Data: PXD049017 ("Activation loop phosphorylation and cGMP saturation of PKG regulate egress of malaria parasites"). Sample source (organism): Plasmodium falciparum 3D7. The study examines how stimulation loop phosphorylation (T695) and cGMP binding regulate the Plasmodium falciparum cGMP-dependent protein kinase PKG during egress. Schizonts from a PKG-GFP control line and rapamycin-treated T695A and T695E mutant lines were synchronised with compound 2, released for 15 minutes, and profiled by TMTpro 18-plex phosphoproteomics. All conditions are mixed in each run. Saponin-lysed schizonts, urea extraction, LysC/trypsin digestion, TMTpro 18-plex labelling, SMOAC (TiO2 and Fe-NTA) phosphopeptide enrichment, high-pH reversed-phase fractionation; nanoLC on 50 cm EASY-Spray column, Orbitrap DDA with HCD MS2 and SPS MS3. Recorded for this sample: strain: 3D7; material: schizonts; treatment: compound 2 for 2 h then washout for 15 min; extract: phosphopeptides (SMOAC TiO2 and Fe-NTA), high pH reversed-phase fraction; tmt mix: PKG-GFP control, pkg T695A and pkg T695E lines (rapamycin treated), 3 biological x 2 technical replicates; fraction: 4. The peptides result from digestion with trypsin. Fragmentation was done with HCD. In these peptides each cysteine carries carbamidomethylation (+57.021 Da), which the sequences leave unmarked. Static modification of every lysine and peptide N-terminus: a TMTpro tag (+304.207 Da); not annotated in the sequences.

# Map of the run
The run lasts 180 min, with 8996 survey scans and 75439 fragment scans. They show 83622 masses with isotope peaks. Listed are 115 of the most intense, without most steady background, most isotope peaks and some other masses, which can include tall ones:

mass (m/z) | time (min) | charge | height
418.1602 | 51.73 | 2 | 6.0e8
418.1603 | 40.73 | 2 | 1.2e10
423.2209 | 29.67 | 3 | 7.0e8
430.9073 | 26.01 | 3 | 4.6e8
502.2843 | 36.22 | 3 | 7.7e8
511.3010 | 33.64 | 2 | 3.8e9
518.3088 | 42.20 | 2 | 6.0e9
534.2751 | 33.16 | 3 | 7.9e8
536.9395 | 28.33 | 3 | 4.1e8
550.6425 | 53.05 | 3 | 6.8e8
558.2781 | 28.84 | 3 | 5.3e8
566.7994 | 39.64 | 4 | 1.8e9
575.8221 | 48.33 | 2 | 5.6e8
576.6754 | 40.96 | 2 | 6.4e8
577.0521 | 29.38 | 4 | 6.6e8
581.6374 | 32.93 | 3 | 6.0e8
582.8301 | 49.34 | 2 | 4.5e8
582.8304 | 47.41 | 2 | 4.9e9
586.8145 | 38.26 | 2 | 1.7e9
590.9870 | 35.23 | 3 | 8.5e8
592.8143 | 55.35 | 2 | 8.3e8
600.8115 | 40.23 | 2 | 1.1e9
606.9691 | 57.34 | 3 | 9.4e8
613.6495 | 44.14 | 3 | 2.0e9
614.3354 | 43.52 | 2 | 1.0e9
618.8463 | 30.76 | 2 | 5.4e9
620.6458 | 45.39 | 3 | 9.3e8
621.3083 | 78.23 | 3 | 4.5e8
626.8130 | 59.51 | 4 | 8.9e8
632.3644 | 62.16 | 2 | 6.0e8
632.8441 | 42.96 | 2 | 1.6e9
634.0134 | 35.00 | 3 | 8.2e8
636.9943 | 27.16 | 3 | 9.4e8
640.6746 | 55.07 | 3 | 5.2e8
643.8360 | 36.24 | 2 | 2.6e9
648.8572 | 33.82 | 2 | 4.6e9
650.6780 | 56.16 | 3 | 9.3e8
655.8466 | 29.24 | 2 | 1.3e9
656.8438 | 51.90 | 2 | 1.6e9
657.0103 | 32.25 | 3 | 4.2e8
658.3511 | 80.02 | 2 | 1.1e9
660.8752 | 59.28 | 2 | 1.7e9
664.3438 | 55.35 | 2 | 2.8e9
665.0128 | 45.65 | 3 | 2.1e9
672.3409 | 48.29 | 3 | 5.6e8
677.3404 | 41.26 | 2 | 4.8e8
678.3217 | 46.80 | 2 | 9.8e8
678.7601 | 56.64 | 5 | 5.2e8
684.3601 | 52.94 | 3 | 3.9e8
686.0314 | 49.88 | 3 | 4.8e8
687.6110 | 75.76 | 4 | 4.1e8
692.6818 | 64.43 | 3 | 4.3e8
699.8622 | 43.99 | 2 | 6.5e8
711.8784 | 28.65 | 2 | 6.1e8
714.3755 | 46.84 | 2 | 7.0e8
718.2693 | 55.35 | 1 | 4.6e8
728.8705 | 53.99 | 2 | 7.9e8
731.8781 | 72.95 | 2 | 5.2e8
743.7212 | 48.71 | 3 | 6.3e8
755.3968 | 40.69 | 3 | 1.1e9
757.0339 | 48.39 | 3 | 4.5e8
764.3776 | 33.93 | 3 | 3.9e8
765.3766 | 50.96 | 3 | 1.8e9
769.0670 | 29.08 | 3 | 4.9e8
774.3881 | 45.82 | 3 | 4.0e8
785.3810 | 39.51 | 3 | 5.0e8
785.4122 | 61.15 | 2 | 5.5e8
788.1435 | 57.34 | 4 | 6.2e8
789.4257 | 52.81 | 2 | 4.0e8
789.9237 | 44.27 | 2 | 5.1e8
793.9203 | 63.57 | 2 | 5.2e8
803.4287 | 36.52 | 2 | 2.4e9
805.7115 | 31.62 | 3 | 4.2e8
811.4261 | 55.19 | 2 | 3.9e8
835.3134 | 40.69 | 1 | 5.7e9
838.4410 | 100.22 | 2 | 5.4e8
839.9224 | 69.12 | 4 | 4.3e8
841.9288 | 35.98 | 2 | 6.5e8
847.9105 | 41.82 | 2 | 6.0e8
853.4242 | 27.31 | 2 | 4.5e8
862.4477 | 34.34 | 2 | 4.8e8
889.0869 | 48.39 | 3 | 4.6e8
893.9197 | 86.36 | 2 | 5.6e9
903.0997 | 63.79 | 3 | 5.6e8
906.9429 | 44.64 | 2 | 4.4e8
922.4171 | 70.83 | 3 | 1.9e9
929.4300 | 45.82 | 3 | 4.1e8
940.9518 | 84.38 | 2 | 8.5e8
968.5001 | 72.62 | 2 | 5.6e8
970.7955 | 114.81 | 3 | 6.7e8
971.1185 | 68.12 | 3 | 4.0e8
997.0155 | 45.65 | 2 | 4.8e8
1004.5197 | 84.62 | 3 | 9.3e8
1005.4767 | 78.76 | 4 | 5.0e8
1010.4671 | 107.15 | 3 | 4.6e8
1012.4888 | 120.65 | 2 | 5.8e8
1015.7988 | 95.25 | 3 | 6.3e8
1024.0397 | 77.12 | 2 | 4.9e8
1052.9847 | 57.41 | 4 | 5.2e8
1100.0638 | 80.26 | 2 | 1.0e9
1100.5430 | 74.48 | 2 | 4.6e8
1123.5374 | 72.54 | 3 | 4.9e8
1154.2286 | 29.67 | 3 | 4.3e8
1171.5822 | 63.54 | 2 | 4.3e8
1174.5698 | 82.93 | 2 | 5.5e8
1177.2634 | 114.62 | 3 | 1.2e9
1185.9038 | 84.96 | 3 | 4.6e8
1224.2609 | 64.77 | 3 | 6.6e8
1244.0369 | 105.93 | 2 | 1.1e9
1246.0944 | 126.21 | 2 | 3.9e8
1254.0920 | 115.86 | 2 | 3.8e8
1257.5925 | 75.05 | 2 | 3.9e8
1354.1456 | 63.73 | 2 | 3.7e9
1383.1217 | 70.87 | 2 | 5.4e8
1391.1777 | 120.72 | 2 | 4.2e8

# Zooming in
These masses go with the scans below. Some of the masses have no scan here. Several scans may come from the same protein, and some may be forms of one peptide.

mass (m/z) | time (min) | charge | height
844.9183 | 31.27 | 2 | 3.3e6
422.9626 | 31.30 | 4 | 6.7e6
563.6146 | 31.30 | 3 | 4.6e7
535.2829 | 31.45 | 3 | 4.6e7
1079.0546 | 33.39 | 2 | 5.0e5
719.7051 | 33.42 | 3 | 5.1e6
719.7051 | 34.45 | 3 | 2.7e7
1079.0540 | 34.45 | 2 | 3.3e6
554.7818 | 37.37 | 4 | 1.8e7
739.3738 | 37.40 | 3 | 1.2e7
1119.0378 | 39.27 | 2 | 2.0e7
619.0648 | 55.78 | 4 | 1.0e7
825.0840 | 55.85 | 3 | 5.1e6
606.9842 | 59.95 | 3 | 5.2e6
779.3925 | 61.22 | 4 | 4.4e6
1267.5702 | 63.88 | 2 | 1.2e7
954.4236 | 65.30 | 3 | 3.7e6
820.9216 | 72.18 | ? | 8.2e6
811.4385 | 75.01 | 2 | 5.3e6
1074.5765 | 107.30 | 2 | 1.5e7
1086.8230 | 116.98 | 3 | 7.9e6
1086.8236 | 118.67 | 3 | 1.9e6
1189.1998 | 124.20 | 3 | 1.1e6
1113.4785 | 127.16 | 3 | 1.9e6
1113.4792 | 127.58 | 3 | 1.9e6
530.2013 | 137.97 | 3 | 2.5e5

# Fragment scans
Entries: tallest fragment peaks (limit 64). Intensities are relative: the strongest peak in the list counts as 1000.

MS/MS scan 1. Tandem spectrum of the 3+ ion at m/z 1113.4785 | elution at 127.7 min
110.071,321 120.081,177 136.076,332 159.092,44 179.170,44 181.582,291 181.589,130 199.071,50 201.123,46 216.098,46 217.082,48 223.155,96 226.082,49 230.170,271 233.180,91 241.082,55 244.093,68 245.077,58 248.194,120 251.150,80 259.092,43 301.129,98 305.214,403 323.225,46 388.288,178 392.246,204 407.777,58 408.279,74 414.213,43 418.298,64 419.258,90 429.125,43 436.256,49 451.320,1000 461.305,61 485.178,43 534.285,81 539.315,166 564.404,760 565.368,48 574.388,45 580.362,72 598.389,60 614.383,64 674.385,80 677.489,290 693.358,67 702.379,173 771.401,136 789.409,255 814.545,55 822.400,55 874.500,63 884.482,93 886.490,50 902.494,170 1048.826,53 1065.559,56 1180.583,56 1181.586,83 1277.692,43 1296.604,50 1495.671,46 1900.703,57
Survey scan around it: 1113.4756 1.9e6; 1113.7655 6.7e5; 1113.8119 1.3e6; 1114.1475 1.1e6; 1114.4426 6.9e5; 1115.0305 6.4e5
Peak annotations:
451.32,y1
564.40,y2
305.21,tag ion
136.08,Imm-Y
110.07,Imm-H
677.49,y3
789.41,b4
392.25,b1
120.08,Imm-F
702.38,b3
902.49,b5
539.32,b2
771.40,b4-H2O
223.16,int. HI-CO
884.48,b5-H2O
674.39,a3
251.15,int. HI
874.50,a5
245.08,int. DE
407.78,y4^2
1065.56,b6
1180.58,b7
814.55,y4
199.07,int. DT-H2O
217.08,int. DT
201.12,int. SI
Leading candidate: SFYSIYDDTDEDEDS(ph)DY(ph)HILK
Probability correct: 40%
Could also be: SFYSIYDDT(ph)DEDEDS(ph)DYHILK (confidence 30%); SFYSIYDDT(ph)DEDEDSDY(ph)HILK (confidence 30%)
Protein: Basal complex protein BCP1 (PF3D7_1436200, Q8ILA2)

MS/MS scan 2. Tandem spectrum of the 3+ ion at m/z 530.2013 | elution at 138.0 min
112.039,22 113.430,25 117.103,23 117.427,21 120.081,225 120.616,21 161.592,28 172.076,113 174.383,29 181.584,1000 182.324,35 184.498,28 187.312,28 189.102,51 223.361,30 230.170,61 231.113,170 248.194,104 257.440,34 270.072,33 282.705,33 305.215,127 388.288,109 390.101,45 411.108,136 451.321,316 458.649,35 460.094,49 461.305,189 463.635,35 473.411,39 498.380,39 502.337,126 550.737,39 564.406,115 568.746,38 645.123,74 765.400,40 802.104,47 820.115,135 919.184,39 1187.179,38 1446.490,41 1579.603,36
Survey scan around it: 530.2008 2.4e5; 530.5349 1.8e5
Peak annotations: no ion series assigned
Leading candidate: not identified

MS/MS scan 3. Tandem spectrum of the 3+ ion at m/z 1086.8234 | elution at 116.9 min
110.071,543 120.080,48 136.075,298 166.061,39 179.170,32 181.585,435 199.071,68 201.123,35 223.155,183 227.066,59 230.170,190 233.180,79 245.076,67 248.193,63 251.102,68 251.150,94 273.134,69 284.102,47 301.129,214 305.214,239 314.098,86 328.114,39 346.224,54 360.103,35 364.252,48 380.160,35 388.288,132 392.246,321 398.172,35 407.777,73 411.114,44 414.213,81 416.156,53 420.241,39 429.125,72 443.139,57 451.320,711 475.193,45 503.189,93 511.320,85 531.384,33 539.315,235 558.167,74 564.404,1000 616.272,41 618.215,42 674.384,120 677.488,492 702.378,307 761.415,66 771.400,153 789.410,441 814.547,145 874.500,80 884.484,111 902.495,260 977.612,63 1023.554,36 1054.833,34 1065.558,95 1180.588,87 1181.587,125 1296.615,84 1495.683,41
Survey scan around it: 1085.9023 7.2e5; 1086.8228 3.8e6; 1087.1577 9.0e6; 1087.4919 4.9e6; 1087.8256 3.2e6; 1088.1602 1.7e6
Peak annotations:
564.40,y2
451.32,y1
110.07,Imm-H
677.49,y3
789.41,b4
392.25,b1
702.38,b3
136.08,Imm-Y
902.50,b5
305.21,tag ion
539.32,b2
301.13,int. YH
223.16,int. HI-CO
771.40,b4-H2O
814.55,y4
1181.59,b7 iso1
674.38,a3
884.48,b5-H2O
1065.56,b6
251.15,int. HI
1180.59,b7
511.32,a2
414.21,int. YHI
874.50,a5
407.78,y4^2
273.13,int. YH-CO
251.10,int. YS
245.08,int. DE
761.42,a4
977.61,y5
227.07,int. DE-H2O
416.16,int. DYH
364.25,a1
120.08,Imm-F
398.17,int. FYS
201.12,int. SI
380.16,int. FYS-H2O
360.10,int. DED
Leading candidate: SFYSIYDDTDEDEDS(ph)DYHILK
Probability correct: 65%
Could also be: SFYSIYDDT(ph)DEDEDSDYHILK (confidence 35%)
Protein: Basal complex protein BCP1 (PF3D7_1436200, Q8ILA2)

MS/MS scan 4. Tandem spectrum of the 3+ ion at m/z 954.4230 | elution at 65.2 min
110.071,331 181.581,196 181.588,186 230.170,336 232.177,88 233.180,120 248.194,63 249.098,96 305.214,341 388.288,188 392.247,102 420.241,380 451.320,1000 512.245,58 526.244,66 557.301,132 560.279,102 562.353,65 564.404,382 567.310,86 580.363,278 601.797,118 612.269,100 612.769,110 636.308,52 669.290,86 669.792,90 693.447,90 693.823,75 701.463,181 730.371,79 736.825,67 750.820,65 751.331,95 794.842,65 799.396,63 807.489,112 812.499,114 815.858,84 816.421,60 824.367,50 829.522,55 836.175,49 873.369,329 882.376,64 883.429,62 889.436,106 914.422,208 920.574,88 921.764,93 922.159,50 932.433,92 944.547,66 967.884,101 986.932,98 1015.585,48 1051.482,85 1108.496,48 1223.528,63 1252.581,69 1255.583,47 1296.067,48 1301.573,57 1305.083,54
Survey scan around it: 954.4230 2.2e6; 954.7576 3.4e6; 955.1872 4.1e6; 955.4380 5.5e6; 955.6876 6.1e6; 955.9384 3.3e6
Peak annotations:
451.32,y1
305.21,tag ion
110.07,Imm-H
580.36,y2
557.30,b2
601.80,b7-H3PO4^2
807.49,y4
560.28,b6^2
921.76,p-H3PO4^3
693.45,y3
920.57,y5
562.35,y2-H2O
Leading candidate: HDRYENT(ph)S(ph)DDEDINIEK
Probability correct: 95%
Protein: Uncharacterized protein (PF3D7_1336200, Q8IDW9)
Probable second peptide in the scan: DFYSDHGDNY(ph)SCADQHLK/3 at m/z 954.09, with y2 564.40, b2 567.31, y3 701.46, b3 730.37, y4 829.52, b5 932.43, y5 944.55, y6 1015.59

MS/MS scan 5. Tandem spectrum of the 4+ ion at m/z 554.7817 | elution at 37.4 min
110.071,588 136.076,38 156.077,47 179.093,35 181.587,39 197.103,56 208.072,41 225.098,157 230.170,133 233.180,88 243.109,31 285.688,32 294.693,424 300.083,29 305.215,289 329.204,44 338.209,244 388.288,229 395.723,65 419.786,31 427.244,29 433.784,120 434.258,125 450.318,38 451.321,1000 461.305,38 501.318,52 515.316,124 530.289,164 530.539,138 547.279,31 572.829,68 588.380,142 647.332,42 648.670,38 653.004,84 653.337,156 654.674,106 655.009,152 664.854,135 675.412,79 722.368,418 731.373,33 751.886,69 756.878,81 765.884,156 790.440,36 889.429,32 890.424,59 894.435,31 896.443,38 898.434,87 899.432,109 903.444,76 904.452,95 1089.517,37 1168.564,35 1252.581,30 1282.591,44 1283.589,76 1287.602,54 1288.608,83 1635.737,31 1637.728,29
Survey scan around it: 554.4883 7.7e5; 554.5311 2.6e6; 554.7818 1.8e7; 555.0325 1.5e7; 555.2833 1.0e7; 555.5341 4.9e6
Peak annotations:
451.32,y1
110.07,Imm-H
294.69,y2^2
722.37,b7-H3PO4^2
305.22,tag ion
338.21,y3^2
530.29,p-H3PO4^4
225.10,int. SH
765.88,b8-H3PO4^2
588.38,y2
530.54,p-H3PO4^4 iso1
664.85,b6-H3PO4^2
434.26,b1
515.32,b3^2
433.78,b2^2
675.41,y3
572.83,b4^2
395.72,y4^2
197.10,int. SH-CO
329.20,y3-H2O^2
136.08,Imm-Y
1089.52,y7-H3PO4
790.44,y4
1252.58,y8-H3PO4
Leading candidate: EKYDS(ph)DDSHK
Probability correct: 99%
Protein: Basal complex protein BCP1 (PF3D7_1436200, Q8ILA2)

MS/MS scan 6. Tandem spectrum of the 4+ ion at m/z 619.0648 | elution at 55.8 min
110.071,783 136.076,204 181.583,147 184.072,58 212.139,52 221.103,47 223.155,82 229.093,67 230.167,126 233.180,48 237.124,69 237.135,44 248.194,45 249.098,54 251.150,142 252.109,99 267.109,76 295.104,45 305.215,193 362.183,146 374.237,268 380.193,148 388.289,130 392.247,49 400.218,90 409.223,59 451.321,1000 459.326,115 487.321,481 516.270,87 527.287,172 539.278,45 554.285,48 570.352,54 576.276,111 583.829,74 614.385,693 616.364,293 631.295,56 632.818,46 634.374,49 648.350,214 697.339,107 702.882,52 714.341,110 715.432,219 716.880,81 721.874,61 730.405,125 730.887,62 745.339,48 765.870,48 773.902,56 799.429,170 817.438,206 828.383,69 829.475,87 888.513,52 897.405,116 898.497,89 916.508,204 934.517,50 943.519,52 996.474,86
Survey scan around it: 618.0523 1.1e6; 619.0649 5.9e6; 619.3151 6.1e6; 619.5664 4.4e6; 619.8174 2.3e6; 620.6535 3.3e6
Peak annotations:
451.32,y1
110.07,Imm-H
614.39,y2
487.32,b2-H3PO4
616.36,b3-H3PO4
715.43,y3
648.35,b9-H3PO4^2
817.44,b5-H3PO4
916.51,b6-H3PO4
136.08,Imm-Y
305.22,tag ion
527.29,b7-H3PO4^2
380.19,int. HLE
362.18,int. HLE-H2O
251.15,int. HL
730.41,b4-H3PO4
897.41,b5-H2O
576.28,b7^2
714.34,b3
697.34,b9^2
252.11,int. HN
829.48,y4
996.47,b6-H2O
223.16,int. HL-CO
716.88,b10-H3PO4^2
267.11,int. EH
583.83,b8-H3PO4^2
828.38,b4
229.09,int. NN
721.87,y9-NH3^2
773.90,b11-H3PO4^2
249.10,int. EH-H2O
943.52,y5
765.87,b10^2
632.82,b8^2
237.14,int. VH
Leading candidate: S(ph)IENSVHLEHNNTYK
Probability correct: 99%
Protein: Basal complex protein BCP1 (PF3D7_1436200, Q8ILA2)

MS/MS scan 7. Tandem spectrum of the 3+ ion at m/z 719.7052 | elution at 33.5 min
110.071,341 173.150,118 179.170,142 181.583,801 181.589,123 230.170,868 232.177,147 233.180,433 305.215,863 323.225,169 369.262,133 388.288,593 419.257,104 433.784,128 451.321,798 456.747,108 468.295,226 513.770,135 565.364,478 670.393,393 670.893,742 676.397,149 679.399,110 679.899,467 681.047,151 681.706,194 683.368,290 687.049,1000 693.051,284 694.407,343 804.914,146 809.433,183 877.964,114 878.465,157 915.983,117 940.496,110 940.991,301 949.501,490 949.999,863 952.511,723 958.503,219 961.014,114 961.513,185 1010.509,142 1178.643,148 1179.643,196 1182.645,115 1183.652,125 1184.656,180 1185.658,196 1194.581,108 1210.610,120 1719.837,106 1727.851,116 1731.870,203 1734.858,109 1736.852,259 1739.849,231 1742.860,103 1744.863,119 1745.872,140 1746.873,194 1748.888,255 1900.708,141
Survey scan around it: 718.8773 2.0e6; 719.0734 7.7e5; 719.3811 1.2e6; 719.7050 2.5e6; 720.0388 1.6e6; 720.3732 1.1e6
Peak annotations:
687.05,p-H3PO4^3
305.22,tag ion
451.32,y1
565.36,y2
694.41,y3
683.37,b7-H3PO4^2
468.30,b3-H3PO4^2
809.43,y4
676.40,y3-H2O
804.91,b9-H3PO4^2
1010.51,y6
369.26,b1^2
433.78,b2^2
Leading candidate: KES(ph)NSNDENK
Probability correct: 99%
Protein: Uncharacterized protein (PF3D7_1336200, Q8IDW9)

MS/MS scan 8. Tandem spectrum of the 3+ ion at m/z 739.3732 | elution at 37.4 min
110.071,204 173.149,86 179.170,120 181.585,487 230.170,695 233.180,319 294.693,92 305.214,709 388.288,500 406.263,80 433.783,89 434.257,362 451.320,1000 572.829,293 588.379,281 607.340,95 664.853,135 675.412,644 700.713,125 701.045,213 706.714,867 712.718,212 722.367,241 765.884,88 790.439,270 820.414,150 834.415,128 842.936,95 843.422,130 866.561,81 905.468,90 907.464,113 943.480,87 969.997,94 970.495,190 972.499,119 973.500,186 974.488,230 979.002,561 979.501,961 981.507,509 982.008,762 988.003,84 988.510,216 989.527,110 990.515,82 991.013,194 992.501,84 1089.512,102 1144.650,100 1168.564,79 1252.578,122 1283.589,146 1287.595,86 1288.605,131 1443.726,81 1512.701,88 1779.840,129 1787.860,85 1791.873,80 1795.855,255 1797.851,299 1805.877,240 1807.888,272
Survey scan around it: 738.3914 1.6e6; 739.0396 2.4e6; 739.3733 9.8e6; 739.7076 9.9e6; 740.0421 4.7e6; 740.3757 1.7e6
The same neutral mass as scan 5, at another charge and at about the same time. The peaks in common include that scan's b1, b2^2, b4^2, y1, y2, y2^2, y3 and y4.
Peak annotations:
451.32,y1
706.71,p-H3PO4^3
305.21,tag ion
675.41,y3
434.26,b1
572.83,b4^2
588.38,y2
790.44,y4
722.37,b7-H3PO4^2
974.49,y6-H3PO4
110.07,Imm-H
664.85,b6-H3PO4^2
834.42,b9-H3PO4^2
1252.58,y8-H3PO4
1089.51,y7-H3PO4
1144.65,b4
607.34,b5-H3PO4^2
842.94,y9-H3PO4^2
294.69,y2^2
905.47,y5
433.78,b2^2
765.88,b8-H3PO4^2
1443.73,b7-H3PO4
866.56,b2
406.26,a1
Leading candidate: EKYDS(ph)DDSHK
Probability correct: 99%
Protein: Basal complex protein BCP1 (PF3D7_1436200, Q8ILA2)

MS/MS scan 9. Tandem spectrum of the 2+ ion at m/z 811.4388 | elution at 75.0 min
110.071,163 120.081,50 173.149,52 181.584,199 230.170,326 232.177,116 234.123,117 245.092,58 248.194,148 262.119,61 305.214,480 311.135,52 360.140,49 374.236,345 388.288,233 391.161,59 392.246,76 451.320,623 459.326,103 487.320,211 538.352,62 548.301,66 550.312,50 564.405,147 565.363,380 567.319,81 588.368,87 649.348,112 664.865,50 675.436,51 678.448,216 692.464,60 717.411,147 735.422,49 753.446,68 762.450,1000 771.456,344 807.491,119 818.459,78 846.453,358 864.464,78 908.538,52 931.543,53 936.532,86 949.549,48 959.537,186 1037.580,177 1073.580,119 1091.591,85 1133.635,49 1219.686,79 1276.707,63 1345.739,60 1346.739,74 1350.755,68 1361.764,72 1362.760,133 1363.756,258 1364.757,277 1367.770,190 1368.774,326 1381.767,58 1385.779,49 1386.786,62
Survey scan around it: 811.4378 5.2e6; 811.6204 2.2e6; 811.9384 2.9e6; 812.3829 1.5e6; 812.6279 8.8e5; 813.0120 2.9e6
Peak annotations:
762.45,p-H3PO4^2
451.32,y1
305.21,tag ion
565.36,y2
846.45,b5-H3PO4
678.45,y3
487.32,b2-H3PO4
959.54,b6-H3PO4
1037.58,y6
717.41,b4-H3PO4
807.49,y4
1073.58,b7-H3PO4
588.37,b3-H3PO4
936.53,y5
567.32,y7-NH3^2
1133.64,y7-NH3
360.14,int. TEE
Leading candidate: S(ph)ITEEINK
Probability correct: 95%
Protein: Uncharacterized protein (PF3D7_1336200, Q8IDW9)

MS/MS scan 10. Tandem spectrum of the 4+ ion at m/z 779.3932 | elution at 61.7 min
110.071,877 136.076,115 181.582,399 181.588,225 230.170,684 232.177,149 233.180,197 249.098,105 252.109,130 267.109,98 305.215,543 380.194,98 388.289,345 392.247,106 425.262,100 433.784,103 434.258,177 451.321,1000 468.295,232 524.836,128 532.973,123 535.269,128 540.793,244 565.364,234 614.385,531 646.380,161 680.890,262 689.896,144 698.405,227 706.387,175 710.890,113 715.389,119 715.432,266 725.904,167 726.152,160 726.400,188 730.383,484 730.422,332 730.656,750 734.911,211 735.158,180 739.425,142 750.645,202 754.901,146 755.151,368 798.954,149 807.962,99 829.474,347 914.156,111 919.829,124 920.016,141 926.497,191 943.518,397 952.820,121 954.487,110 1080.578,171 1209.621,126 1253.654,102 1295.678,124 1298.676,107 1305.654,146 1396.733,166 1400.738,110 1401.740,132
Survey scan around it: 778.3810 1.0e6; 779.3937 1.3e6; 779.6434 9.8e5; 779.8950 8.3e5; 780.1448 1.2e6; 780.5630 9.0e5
Compared with scan 6, the neutral mass is about 641.31 Da heavier. The peaks in common include that scan's y1, y2, y3, y4 and y5.
Peak annotations:
451.32,y1
110.07,Imm-H
305.22,tag ion
614.39,y2
730.38,y9^2
943.52,y5
755.15,p-H3PO4^4 iso1
829.47,y4
715.43,y3
540.79,y6^2
468.30,b3-H3PO4^2
698.41,y3-NH3
926.50,y5-NH3
434.26,b1
1080.58,y6
646.38,b6-H3PO4^2
754.90,p-H3PO4^4
252.11,int. HN
524.84,b4-H3PO4^2
1209.62,y7
136.08,Imm-Y
249.10,int. EH-H2O
433.78,b2^2
380.19,int. HLE
267.11,int. EH
Leading candidate: EKS(ph)IENS(ph)VHLEHNNTYK
Probability correct: 99%
Protein: Basal complex protein BCP1 (PF3D7_1436200, Q8ILA2)

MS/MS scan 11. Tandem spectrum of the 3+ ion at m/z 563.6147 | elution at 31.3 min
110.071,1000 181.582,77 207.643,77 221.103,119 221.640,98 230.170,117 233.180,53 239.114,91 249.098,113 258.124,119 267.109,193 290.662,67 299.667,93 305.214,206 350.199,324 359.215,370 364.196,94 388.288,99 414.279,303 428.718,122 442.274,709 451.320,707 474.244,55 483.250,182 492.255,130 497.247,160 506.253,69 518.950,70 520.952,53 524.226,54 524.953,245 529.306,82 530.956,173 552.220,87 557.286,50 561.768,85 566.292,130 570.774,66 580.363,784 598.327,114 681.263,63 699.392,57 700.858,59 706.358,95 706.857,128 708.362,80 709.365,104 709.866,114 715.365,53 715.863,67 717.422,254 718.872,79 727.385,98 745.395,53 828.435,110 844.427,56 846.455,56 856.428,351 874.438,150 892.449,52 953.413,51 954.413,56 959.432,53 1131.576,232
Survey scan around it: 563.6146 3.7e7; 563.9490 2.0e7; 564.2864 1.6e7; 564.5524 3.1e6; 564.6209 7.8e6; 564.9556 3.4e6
Peak annotations:
110.07,Imm-H
580.36,y2
442.27,b1
451.32,y1
359.22,y3^2
414.28,a1
717.42,y3
305.21,tag ion
267.11,int. EH
530.96,p-H3PO4^3
874.44,b5-H3PO4
598.33,b3-H3PO4
249.10,int. EH-H2O
221.64,b1^2
299.67,b3-H3PO4^2
239.11,int. EH-CO
529.31,b2
506.25,b6-H3PO4^2
570.77,b7-H3PO4^2
954.41,b5-H2O
745.40,b4-H3PO4
Leading candidate: HSS(ph)FEHEK
Probability correct: 95%
Protein: Basal complex protein BCP1 (PF3D7_1436200, Q8ILA2)

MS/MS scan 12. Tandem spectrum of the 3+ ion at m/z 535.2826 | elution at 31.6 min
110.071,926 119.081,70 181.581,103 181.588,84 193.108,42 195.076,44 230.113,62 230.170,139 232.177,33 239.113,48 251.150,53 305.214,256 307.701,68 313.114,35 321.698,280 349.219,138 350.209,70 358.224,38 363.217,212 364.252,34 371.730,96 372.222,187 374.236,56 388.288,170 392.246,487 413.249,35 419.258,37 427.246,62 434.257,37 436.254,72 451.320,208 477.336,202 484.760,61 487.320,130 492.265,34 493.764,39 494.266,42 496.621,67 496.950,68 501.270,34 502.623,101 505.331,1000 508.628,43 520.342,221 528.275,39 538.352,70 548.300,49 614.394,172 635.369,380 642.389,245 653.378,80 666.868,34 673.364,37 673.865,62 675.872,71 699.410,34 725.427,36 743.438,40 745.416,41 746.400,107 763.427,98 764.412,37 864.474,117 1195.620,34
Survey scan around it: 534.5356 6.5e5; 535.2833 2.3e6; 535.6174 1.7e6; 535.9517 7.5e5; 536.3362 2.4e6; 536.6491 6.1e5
Peak annotations:
505.33,b2
110.07,Imm-H
392.25,b1
635.37,y3-H2O
321.70,b3^2
305.21,tag ion
642.39,b3
520.34,y2-H2O
363.22,b4-H3PO4^2
451.32,y1
477.34,a2
614.39,a3
487.32,b2-H2O
864.47,y5-H3PO4
502.62,p-H3PO4^3
763.43,y4-H2O
653.38,y3
538.35,y2
427.25,b5-H3PO4^2
484.76,b6-H3PO4^2
251.15,int. LH
528.28,b7-H3PO4^2
764.41,y4-NH3
725.43,b4-H3PO4
364.25,a1
501.27,y6-H3PO4^2
Leading candidate: SLHT(ph)QDSK
Probability correct: 70%
Could also be: SLHTQDS(ph)K (confidence 30%)
Protein: Uncharacterized protein (PF3D7_1336200, Q8IDW9)

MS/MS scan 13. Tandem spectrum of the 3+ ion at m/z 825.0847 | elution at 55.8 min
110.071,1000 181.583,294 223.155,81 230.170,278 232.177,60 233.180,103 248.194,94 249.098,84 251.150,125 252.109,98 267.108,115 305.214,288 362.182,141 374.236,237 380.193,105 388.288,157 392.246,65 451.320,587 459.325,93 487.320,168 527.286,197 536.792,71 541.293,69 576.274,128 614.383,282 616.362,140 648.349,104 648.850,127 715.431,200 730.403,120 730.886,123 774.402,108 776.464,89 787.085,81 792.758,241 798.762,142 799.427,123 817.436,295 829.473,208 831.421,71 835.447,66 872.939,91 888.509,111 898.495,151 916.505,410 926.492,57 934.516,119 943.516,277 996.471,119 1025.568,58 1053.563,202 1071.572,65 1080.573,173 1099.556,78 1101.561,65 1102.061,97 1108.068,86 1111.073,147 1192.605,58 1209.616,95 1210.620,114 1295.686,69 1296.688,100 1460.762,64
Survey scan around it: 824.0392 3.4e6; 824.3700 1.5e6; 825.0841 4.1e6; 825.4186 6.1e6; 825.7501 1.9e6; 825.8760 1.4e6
The same neutral mass as scan 6, at another charge and at about the same time. Shared peaks include that scan's b7^2, y1, y2, y3, y4 and y5.
Peak annotations:
110.07,Imm-H
451.32,y1
916.51,b6-H3PO4
817.44,b5-H3PO4
305.21,tag ion
614.38,y2
943.52,y5
829.47,y4
1053.56,b7-H3PO4
715.43,y3
527.29,b7-H3PO4^2
1080.57,y6
487.32,b2-H3PO4
362.18,int. HLE-H2O
616.36,b3-H3PO4
576.27,b7^2
648.85,b9-H3PO4^2 iso1
251.15,int. HL
730.40,b4-H3PO4
996.47,b6-H2O
267.11,int. EH
1210.62,y7 iso1
380.19,int. HLE
648.35,b9-H3PO4^2
1296.69,b9-H3PO4 iso1
252.11,int. HN
1209.62,y7
249.10,int. EH-H2O
223.16,int. HL-CO
1295.69,b9-H3PO4
926.49,y5-NH3
Leading candidate: S(ph)IENSVHLEHNNTYK
Probability correct: 99%
Protein: Basal complex protein BCP1 (PF3D7_1436200, Q8ILA2)

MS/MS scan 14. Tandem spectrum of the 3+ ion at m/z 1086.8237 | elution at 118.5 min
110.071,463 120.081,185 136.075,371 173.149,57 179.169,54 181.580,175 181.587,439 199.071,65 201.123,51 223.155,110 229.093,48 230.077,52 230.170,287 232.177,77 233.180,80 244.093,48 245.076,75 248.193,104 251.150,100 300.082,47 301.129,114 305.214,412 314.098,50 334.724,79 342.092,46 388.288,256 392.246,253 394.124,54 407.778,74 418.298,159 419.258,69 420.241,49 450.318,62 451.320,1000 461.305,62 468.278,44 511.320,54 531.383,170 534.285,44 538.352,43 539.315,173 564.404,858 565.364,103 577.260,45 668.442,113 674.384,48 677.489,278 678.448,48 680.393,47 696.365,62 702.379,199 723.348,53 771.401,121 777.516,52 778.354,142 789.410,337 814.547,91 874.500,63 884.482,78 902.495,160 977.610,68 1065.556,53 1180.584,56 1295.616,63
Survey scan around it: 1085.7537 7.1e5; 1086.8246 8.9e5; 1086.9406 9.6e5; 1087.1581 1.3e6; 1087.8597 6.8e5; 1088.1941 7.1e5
Peak annotations:
451.32,y1
564.40,y2
110.07,Imm-H
305.21,tag ion
136.08,Imm-Y
789.41,b4
677.49,y3
392.25,b1
702.38,b3
120.08,Imm-F
539.32,b2
902.50,b5
771.40,b4-H2O
301.13,int. YH
223.16,int. HI-CO
251.15,int. HI
814.55,y4
884.48,b5-H2O
245.08,int. DE
407.78,y4^2
977.61,y5
874.50,a5
1295.62,b8
1180.58,b7
394.12,int. YDD
511.32,a2
1065.56,b6
201.12,int. SI
674.38,a3
Leading candidate: SFYSIYDDTDEDEDS(ph)DYHILK
Probability correct: 60%
Could also be: SFYSIYDDT(ph)DEDEDSDYHILK (confidence 35%)
Protein: Basal complex protein BCP1 (PF3D7_1436200, Q8ILA2)

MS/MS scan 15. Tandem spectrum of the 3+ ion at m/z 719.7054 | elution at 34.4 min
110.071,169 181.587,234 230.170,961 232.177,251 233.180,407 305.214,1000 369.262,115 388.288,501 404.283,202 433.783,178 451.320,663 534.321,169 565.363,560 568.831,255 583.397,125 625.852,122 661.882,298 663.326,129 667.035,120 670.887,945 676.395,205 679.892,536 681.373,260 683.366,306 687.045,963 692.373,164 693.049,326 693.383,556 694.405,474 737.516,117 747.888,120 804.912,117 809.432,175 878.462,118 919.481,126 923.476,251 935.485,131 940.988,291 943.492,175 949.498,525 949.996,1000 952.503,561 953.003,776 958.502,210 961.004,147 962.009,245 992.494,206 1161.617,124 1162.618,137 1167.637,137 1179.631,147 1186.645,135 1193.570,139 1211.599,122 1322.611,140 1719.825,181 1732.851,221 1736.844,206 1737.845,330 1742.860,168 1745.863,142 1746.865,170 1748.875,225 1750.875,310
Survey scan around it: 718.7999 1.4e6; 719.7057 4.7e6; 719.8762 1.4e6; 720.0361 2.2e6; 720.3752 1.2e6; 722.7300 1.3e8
The same precursor as scan 7. A modification may sit on another residue here, which would move the fragments between the two sites. Shared peaks include that scan's b1^2, b2^2, y1, y2, y3 and y4.
Peak annotations:
305.21,tag ion
687.05,p-H3PO4^3
451.32,y1
565.36,y2
694.41,y3
683.37,b7-H3PO4^2
568.83,b5-H3PO4^2
923.48,y5
992.49,y6-H3PO4
676.40,y3-H2O
433.78,b2^2
809.43,y4
534.32,b4^2
1322.61,y9-H3PO4
1193.57,y8-H3PO4
625.85,b6-H3PO4^2
747.89,b8-H3PO4^2
804.91,b9-H3PO4^2
737.52,b1
369.26,b1^2
Leading candidate: KESNS(ph)NDENK
Probability correct: 98%
Protein: Uncharacterized protein (PF3D7_1336200, Q8IDW9)

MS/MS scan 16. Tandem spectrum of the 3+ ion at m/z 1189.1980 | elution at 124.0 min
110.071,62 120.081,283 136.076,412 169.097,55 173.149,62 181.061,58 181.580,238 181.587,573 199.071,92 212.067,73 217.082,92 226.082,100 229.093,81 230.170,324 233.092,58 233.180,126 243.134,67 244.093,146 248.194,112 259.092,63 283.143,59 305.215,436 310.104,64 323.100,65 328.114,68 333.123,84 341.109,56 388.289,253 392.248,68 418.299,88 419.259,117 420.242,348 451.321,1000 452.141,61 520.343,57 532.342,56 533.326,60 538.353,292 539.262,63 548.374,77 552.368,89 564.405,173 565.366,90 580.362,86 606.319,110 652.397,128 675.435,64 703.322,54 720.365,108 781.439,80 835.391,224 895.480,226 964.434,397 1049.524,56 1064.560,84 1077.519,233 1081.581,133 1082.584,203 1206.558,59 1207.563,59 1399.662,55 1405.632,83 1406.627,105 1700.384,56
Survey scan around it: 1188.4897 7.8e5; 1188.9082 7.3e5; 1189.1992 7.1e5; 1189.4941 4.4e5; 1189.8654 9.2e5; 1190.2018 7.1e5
Peak annotations:
451.32,y1
305.22,tag ion
136.08,Imm-Y
964.43,b5
420.24,b1
538.35,y2
120.08,Imm-F
1077.52,b6
895.48,y5
835.39,b4
244.09,int. EN
1081.58,y7
652.40,y3
606.32,b2
720.37,b3
226.08,int. EN-H2O
217.08,int. SE
199.07,int. SE-H2O
1064.56,y7-NH3
229.09,int. NN
781.44,y4
392.25,a1
243.13,int. EI
259.09,int. EE
1207.56,b7 iso1
1206.56,b7
520.34,y2-H2O
1049.52,a6
Leading candidate: DWNDEIES(ph)EFYSEENNVSVNENSK
Probability correct: 60%
Could also be: DWNDEIESEFYS(ph)EENNVSVNENSK (confidence 30%); DWNDEIESEFY(ph)SEENNVSVNENSK (confidence 10%)
Protein: Basal complex protein BCP1 (PF3D7_1436200, Q8ILA2)

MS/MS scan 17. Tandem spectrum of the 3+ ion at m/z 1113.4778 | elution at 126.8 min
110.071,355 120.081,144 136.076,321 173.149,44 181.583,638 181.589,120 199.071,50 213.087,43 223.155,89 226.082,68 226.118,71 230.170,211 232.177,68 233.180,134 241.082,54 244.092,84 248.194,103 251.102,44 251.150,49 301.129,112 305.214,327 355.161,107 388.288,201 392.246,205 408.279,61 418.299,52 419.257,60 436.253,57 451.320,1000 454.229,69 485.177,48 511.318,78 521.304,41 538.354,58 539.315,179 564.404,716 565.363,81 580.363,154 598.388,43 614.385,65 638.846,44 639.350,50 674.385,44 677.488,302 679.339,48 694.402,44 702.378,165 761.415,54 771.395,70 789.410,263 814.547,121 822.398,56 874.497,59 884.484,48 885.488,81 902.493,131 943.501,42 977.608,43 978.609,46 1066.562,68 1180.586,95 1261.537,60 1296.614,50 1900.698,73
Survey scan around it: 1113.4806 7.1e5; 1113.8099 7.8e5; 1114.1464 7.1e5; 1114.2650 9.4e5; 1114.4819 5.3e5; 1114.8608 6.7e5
Peak annotations:
451.32,y1
564.40,y2
110.07,Imm-H
305.21,tag ion
136.08,Imm-Y
677.49,y3
789.41,b4
392.25,b1
539.32,b2
702.38,b3
120.08,Imm-F
902.49,b5
814.55,y4
301.13,int. YH
1180.59,b7
223.16,int. HI-CO
511.32,a2
771.40,b4-H2O
874.50,a5
761.42,a4
639.35,y8-H3PO4^2 iso1
251.15,int. HI
884.48,b5-H2O
978.61,y5 iso1
251.10,int. YS
638.85,y8-H3PO4^2
674.39,a3
977.61,y5
521.30,b2-H2O
Leading candidate: SFYSIYDDT(ph)DEDEDS(ph)DYHILK
Probability correct: 95%
Protein: Basal complex protein BCP1 (PF3D7_1436200, Q8ILA2)

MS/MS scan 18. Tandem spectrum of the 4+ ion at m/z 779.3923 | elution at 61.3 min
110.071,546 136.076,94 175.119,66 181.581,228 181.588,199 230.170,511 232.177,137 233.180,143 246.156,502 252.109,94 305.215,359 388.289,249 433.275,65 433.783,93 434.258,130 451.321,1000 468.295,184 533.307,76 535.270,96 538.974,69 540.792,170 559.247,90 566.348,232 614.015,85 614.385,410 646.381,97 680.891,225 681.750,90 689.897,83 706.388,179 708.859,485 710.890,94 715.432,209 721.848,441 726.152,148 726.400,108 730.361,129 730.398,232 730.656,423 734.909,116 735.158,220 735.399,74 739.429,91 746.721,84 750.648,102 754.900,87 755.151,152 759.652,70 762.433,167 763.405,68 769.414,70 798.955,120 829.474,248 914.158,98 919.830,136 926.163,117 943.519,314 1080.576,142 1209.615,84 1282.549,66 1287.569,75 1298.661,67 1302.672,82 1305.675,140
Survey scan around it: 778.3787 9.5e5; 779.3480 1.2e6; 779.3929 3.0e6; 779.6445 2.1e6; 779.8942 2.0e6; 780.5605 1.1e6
Same precursor as scan 10 and at about the same time. Shared peaks include scan 10's y1, y2, y3, y4, y5, y6, y6^2 and y7.
Peak annotations:
451.32,y1
110.07,Imm-H
614.39,y2
305.22,tag ion
943.52,y5
829.47,y4
715.43,y3
468.30,b3-H3PO4^2
540.79,y6^2
755.15,p-H3PO4^4 iso1
1080.58,y6
1305.68,y8-NH3
434.26,b1
646.38,b6-H3PO4^2
136.08,Imm-Y
433.78,b2^2
754.90,p-H3PO4^4
1209.62,y7
Leading candidate: EKS(ph)IENS(ph)VHLEHNNTYK
Probability correct: 99%
Protein: Basal complex protein BCP1 (PF3D7_1436200, Q8ILA2)

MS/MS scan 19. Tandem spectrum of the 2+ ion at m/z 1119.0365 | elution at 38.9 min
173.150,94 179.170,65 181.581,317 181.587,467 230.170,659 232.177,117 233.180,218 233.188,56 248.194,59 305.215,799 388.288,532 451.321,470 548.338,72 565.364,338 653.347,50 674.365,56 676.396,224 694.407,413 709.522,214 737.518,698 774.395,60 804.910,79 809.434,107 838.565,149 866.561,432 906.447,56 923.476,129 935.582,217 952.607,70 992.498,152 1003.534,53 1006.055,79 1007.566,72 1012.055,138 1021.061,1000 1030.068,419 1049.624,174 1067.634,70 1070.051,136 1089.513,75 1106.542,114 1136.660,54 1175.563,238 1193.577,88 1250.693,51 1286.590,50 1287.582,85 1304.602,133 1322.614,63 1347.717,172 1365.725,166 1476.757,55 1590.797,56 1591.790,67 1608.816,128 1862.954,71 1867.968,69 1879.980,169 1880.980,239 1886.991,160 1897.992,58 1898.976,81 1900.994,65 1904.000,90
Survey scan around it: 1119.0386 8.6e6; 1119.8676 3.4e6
Relative to scan 15, the neutral mass is about 79.96 Da heavier. Shared peaks include that scan's b1, y1, y2, y3, y4 and y5.
Peak annotations:
305.22,tag ion
737.52,b1
451.32,y1
866.56,b2
694.41,y3
565.36,y2
676.40,y3-H2O
935.58,b3-H3PO4
709.52,a1
1049.62,b4-H3PO4
992.50,y6-H3PO4
838.57,a2
1070.05,p-H3PO4^2
923.48,y5
1106.54,y7-H3PO4
809.43,y4
548.34,y2-NH3
906.45,y5-NH3
Leading candidate: KES(ph)NS(ph)NDENK
Probability correct: 99%
Protein: Uncharacterized protein (PF3D7_1336200, Q8IDW9)

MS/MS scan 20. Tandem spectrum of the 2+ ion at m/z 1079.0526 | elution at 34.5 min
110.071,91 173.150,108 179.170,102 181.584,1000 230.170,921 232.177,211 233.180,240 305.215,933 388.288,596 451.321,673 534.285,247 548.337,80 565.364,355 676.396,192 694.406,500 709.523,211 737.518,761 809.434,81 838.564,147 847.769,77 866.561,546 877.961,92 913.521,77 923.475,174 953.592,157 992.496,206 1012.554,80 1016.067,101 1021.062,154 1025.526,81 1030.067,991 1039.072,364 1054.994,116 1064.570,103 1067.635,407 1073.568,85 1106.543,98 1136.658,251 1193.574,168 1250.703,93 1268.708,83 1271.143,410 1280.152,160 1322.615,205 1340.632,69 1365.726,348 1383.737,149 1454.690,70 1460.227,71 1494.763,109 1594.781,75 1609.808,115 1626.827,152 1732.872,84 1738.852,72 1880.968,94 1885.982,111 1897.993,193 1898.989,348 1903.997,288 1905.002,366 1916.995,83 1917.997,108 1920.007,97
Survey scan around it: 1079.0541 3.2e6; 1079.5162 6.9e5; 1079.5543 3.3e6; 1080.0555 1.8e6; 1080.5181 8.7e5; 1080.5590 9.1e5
Same neutral mass as scan 7, in a different charge state. A modification may sit on another residue here, which would move the fragments between the two sites. The peaks in common include scan 7's y1, y2, y3 and y4.
Peak annotations:
1030.07,p-H3PO4^2
305.22,tag ion
737.52,b1
451.32,y1
866.56,b2
694.41,y3
1067.64,b4
565.36,y2
1365.73,b7-H3PO4
1136.66,b5-H3PO4
709.52,a1
992.50,y6-H3PO4
1322.62,y9-H3PO4
676.40,y3-H2O
923.48,y5
1193.57,y8-H3PO4
953.59,b3
838.56,a2
1494.76,b8-H3PO4
1106.54,y7-H3PO4
1250.70,b6-H3PO4
809.43,y4
548.34,y2-NH3
Leading candidate: KESNS(ph)NDENK
Probability correct: 99%
Protein: Uncharacterized protein (PF3D7_1336200, Q8IDW9)

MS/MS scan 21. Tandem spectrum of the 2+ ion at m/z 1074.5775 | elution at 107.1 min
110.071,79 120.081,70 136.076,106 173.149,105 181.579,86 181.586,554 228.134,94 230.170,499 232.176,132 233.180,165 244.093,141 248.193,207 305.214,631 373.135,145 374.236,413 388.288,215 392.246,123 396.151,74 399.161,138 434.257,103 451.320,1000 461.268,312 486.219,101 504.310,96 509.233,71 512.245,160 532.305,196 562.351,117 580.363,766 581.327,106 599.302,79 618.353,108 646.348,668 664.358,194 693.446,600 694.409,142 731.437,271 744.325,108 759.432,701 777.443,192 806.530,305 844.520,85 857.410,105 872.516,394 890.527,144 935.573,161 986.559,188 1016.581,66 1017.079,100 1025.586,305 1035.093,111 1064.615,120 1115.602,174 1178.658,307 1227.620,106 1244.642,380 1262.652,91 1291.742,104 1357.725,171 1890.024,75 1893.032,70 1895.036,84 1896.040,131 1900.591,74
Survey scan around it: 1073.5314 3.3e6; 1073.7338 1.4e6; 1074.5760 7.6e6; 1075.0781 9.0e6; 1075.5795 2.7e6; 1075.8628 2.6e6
Peak annotations:
451.32,y1
580.36,y2
759.43,b5-H3PO4
646.35,b4-H3PO4
305.21,tag ion
693.45,y3
872.52,b6-H3PO4
1244.64,b9-H3PO4
461.27,b2-H3PO4
1178.66,y7
1025.59,p-H3PO4^2
806.53,y4
532.31,b3-H3PO4
986.56,b7-H3PO4
1115.60,b8-H3PO4
1357.73,b10-H3PO4
935.57,y5
373.14,int. NEE
694.41,y9-NH3^2
244.09,int. NE
392.25,b1
1064.62,y6
562.35,y2-H2O
744.33,b4
857.41,b5
1291.74,y8
486.22,int. INEE
228.13,int. NL
Leading candidate: SS(ph)ANLINEEIIEK
Probability correct: 70%
Could also be: S(ph)SANLINEEIIEK (confidence 25%)
Protein: Basal complex protein BCP1 (PF3D7_1436200, Q8ILA2)

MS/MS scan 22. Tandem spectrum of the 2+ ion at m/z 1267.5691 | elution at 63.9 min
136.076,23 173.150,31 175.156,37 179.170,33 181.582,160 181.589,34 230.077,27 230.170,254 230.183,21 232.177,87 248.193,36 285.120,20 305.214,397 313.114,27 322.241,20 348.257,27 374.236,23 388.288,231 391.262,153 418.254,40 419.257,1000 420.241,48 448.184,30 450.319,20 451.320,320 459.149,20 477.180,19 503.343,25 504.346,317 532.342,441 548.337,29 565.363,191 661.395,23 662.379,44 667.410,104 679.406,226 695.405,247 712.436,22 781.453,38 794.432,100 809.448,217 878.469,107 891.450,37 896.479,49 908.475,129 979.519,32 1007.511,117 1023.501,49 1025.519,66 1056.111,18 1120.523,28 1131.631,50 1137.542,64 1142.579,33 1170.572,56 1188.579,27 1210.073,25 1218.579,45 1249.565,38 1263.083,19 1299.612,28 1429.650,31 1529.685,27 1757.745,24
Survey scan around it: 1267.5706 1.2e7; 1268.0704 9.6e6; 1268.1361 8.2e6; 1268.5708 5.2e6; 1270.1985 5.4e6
Peak annotations:
419.26,b1
532.34,b2
305.21,tag ion
451.32,y1
504.35,a2
695.41,b3
679.41,y3
809.45,b4
565.36,y2
391.26,a1
908.48,y5
1007.51,b6-H3PO4
878.47,b5-H3PO4
667.41,a3
794.43,y4
1137.54,y7
1170.57,b7-H3PO4
1023.50,y6
1218.58,p-H3PO4^2
662.38,y3-NH3
781.45,a4
1249.57,y8-NH3
891.45,y5-NH3
1429.65,y9
548.34,y2-NH3
1299.61,b8-H3PO4
1120.52,y7-NH3
230.08,int. ND
1757.75,b12-H3PO4
136.08,Imm-Y
661.40,y3-H2O
459.15,int. NDND
Leading candidate: NIYNS(ph)EYENDNDNNK
Probability correct: 99%
Protein: Swt1-like HEPN domain-containing protein (PF3D7_1364000, A0A5K1K9G3)

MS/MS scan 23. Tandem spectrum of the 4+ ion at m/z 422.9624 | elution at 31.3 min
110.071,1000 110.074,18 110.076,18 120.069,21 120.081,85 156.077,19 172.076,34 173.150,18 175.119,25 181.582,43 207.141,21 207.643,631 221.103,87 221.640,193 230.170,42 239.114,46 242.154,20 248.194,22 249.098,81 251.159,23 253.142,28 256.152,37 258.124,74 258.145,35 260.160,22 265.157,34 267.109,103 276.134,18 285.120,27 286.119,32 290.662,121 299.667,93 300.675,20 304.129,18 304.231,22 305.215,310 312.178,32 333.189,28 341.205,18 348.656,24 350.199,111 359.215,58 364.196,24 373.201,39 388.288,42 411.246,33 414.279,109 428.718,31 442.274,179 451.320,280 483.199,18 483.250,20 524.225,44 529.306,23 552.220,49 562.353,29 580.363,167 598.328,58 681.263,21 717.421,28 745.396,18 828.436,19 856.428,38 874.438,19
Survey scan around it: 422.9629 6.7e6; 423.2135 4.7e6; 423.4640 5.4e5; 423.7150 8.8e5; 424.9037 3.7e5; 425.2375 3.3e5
The same neutral mass as scan 11, at another charge and at about the same time. The peaks in common include scan 11's b1, b1^2, b2, y1, y2, y3 and y3^2.
Peak annotations:
110.07,Imm-H
305.22,tag ion
451.32,y1
221.64,b1^2
442.27,b1
580.36,y2
414.28,a1
267.11,int. EH
299.67,b3-H3PO4^2
120.08,Imm-F
249.10,int. EH-H2O
359.22,y3^2
598.33,b3-H3PO4
239.11,int. EH-CO
373.20,b4-H3PO4^2
256.15,b2-H2O^2
265.16,b2^2
562.35,y2-H2O
717.42,y3
348.66,b3^2
529.31,b2
874.44,b5-H3PO4
745.40,b4-H3PO4
Leading candidate: HSS(ph)FEHEK
Probability correct: 95%
Protein: Basal complex protein BCP1 (PF3D7_1436200, Q8ILA2)

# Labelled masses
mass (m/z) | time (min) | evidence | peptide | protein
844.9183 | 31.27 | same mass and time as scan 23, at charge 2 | HSS(ph)FEHEK | Basal complex protein BCP1 (Q8ILA2)
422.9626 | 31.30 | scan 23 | HSS(ph)FEHEK | Basal complex protein BCP1 (Q8ILA2)
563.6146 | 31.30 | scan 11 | HSS(ph)FEHEK | Basal complex protein BCP1 (Q8ILA2)
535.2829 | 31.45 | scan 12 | SLHT(ph)QDSK (site uncertain) | Uncharacterized protein (Q8IDW9)
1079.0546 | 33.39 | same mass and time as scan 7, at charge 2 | KES(ph)NSNDENK | Uncharacterized protein (Q8IDW9)
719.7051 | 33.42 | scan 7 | KES(ph)NSNDENK | Uncharacterized protein (Q8IDW9)
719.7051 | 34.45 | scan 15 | KESNS(ph)NDENK | Uncharacterized protein (Q8IDW9)
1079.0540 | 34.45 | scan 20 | KESNS(ph)NDENK | Uncharacterized protein (Q8IDW9)
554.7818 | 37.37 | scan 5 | EKYDS(ph)DDSHK | Basal complex protein BCP1 (Q8ILA2)
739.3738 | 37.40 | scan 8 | EKYDS(ph)DDSHK | Basal complex protein BCP1 (Q8ILA2)
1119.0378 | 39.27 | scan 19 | KES(ph)NS(ph)NDENK | Uncharacterized protein (Q8IDW9)
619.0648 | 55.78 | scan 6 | S(ph)IENSVHLEHNNTYK | Basal complex protein BCP1 (Q8ILA2)
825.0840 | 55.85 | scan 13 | S(ph)IENSVHLEHNNTYK | Basal complex protein BCP1 (Q8ILA2)
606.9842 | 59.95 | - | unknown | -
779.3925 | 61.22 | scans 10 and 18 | EKS(ph)IENS(ph)VHLEHNNTYK | Basal complex protein BCP1 (Q8ILA2)
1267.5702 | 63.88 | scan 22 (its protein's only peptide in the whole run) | NIYNS(ph)EYENDNDNNK | Swt1-like HEPN domain-containing protein (A0A5K1K9G3) (rests on one peptide)
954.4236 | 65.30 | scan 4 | HDRYENT(ph)S(ph)DDEDINIEK | Uncharacterized protein (Q8IDW9)
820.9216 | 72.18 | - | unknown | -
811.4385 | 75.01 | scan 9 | S(ph)ITEEINK | Uncharacterized protein (Q8IDW9)
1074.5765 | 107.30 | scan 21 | SS(ph)ANLINEEIIEK (site uncertain) | Basal complex protein BCP1 (Q8ILA2)
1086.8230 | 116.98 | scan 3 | SFYSIYDDTDEDEDS(ph)DYHILK (site uncertain) | Basal complex protein BCP1 (Q8ILA2)
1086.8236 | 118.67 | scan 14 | SFYSIYDDTDEDEDS(ph)DYHILK (site uncertain) | Basal complex protein BCP1 (Q8ILA2)
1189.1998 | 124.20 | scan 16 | DWNDEIES(ph)EFYSEENNVSVNENSK (site uncertain) | Basal complex protein BCP1 (Q8ILA2)
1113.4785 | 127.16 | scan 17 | SFYSIYDDT(ph)DEDEDS(ph)DYHILK | Basal complex protein BCP1 (Q8ILA2)
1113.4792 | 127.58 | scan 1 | SFYSIYDDTDEDEDS(ph)DY(ph)HILK (site uncertain) | Basal complex protein BCP1 (Q8ILA2)
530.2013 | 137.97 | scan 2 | unknown | -

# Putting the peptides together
- Scans 1, 3, 5, 6, 8, 10, 11, 13, 14, 16, 17, 18, 21 and 23: 7 peptides of Basal complex protein BCP1 (PF3D7_1436200, Q8ILA2). These scans cover residues 13-36, 38-67, 85-92, 99-119 and 205-214 of its 2269 residues.
- Scans 4, 7, 9, 12, 15, 19 and 20: 4 peptides of Uncharacterized protein (PF3D7_1336200, Q8IDW9). These scans cover residues 20-35, 96-105 and 245-261 of its 297 residues.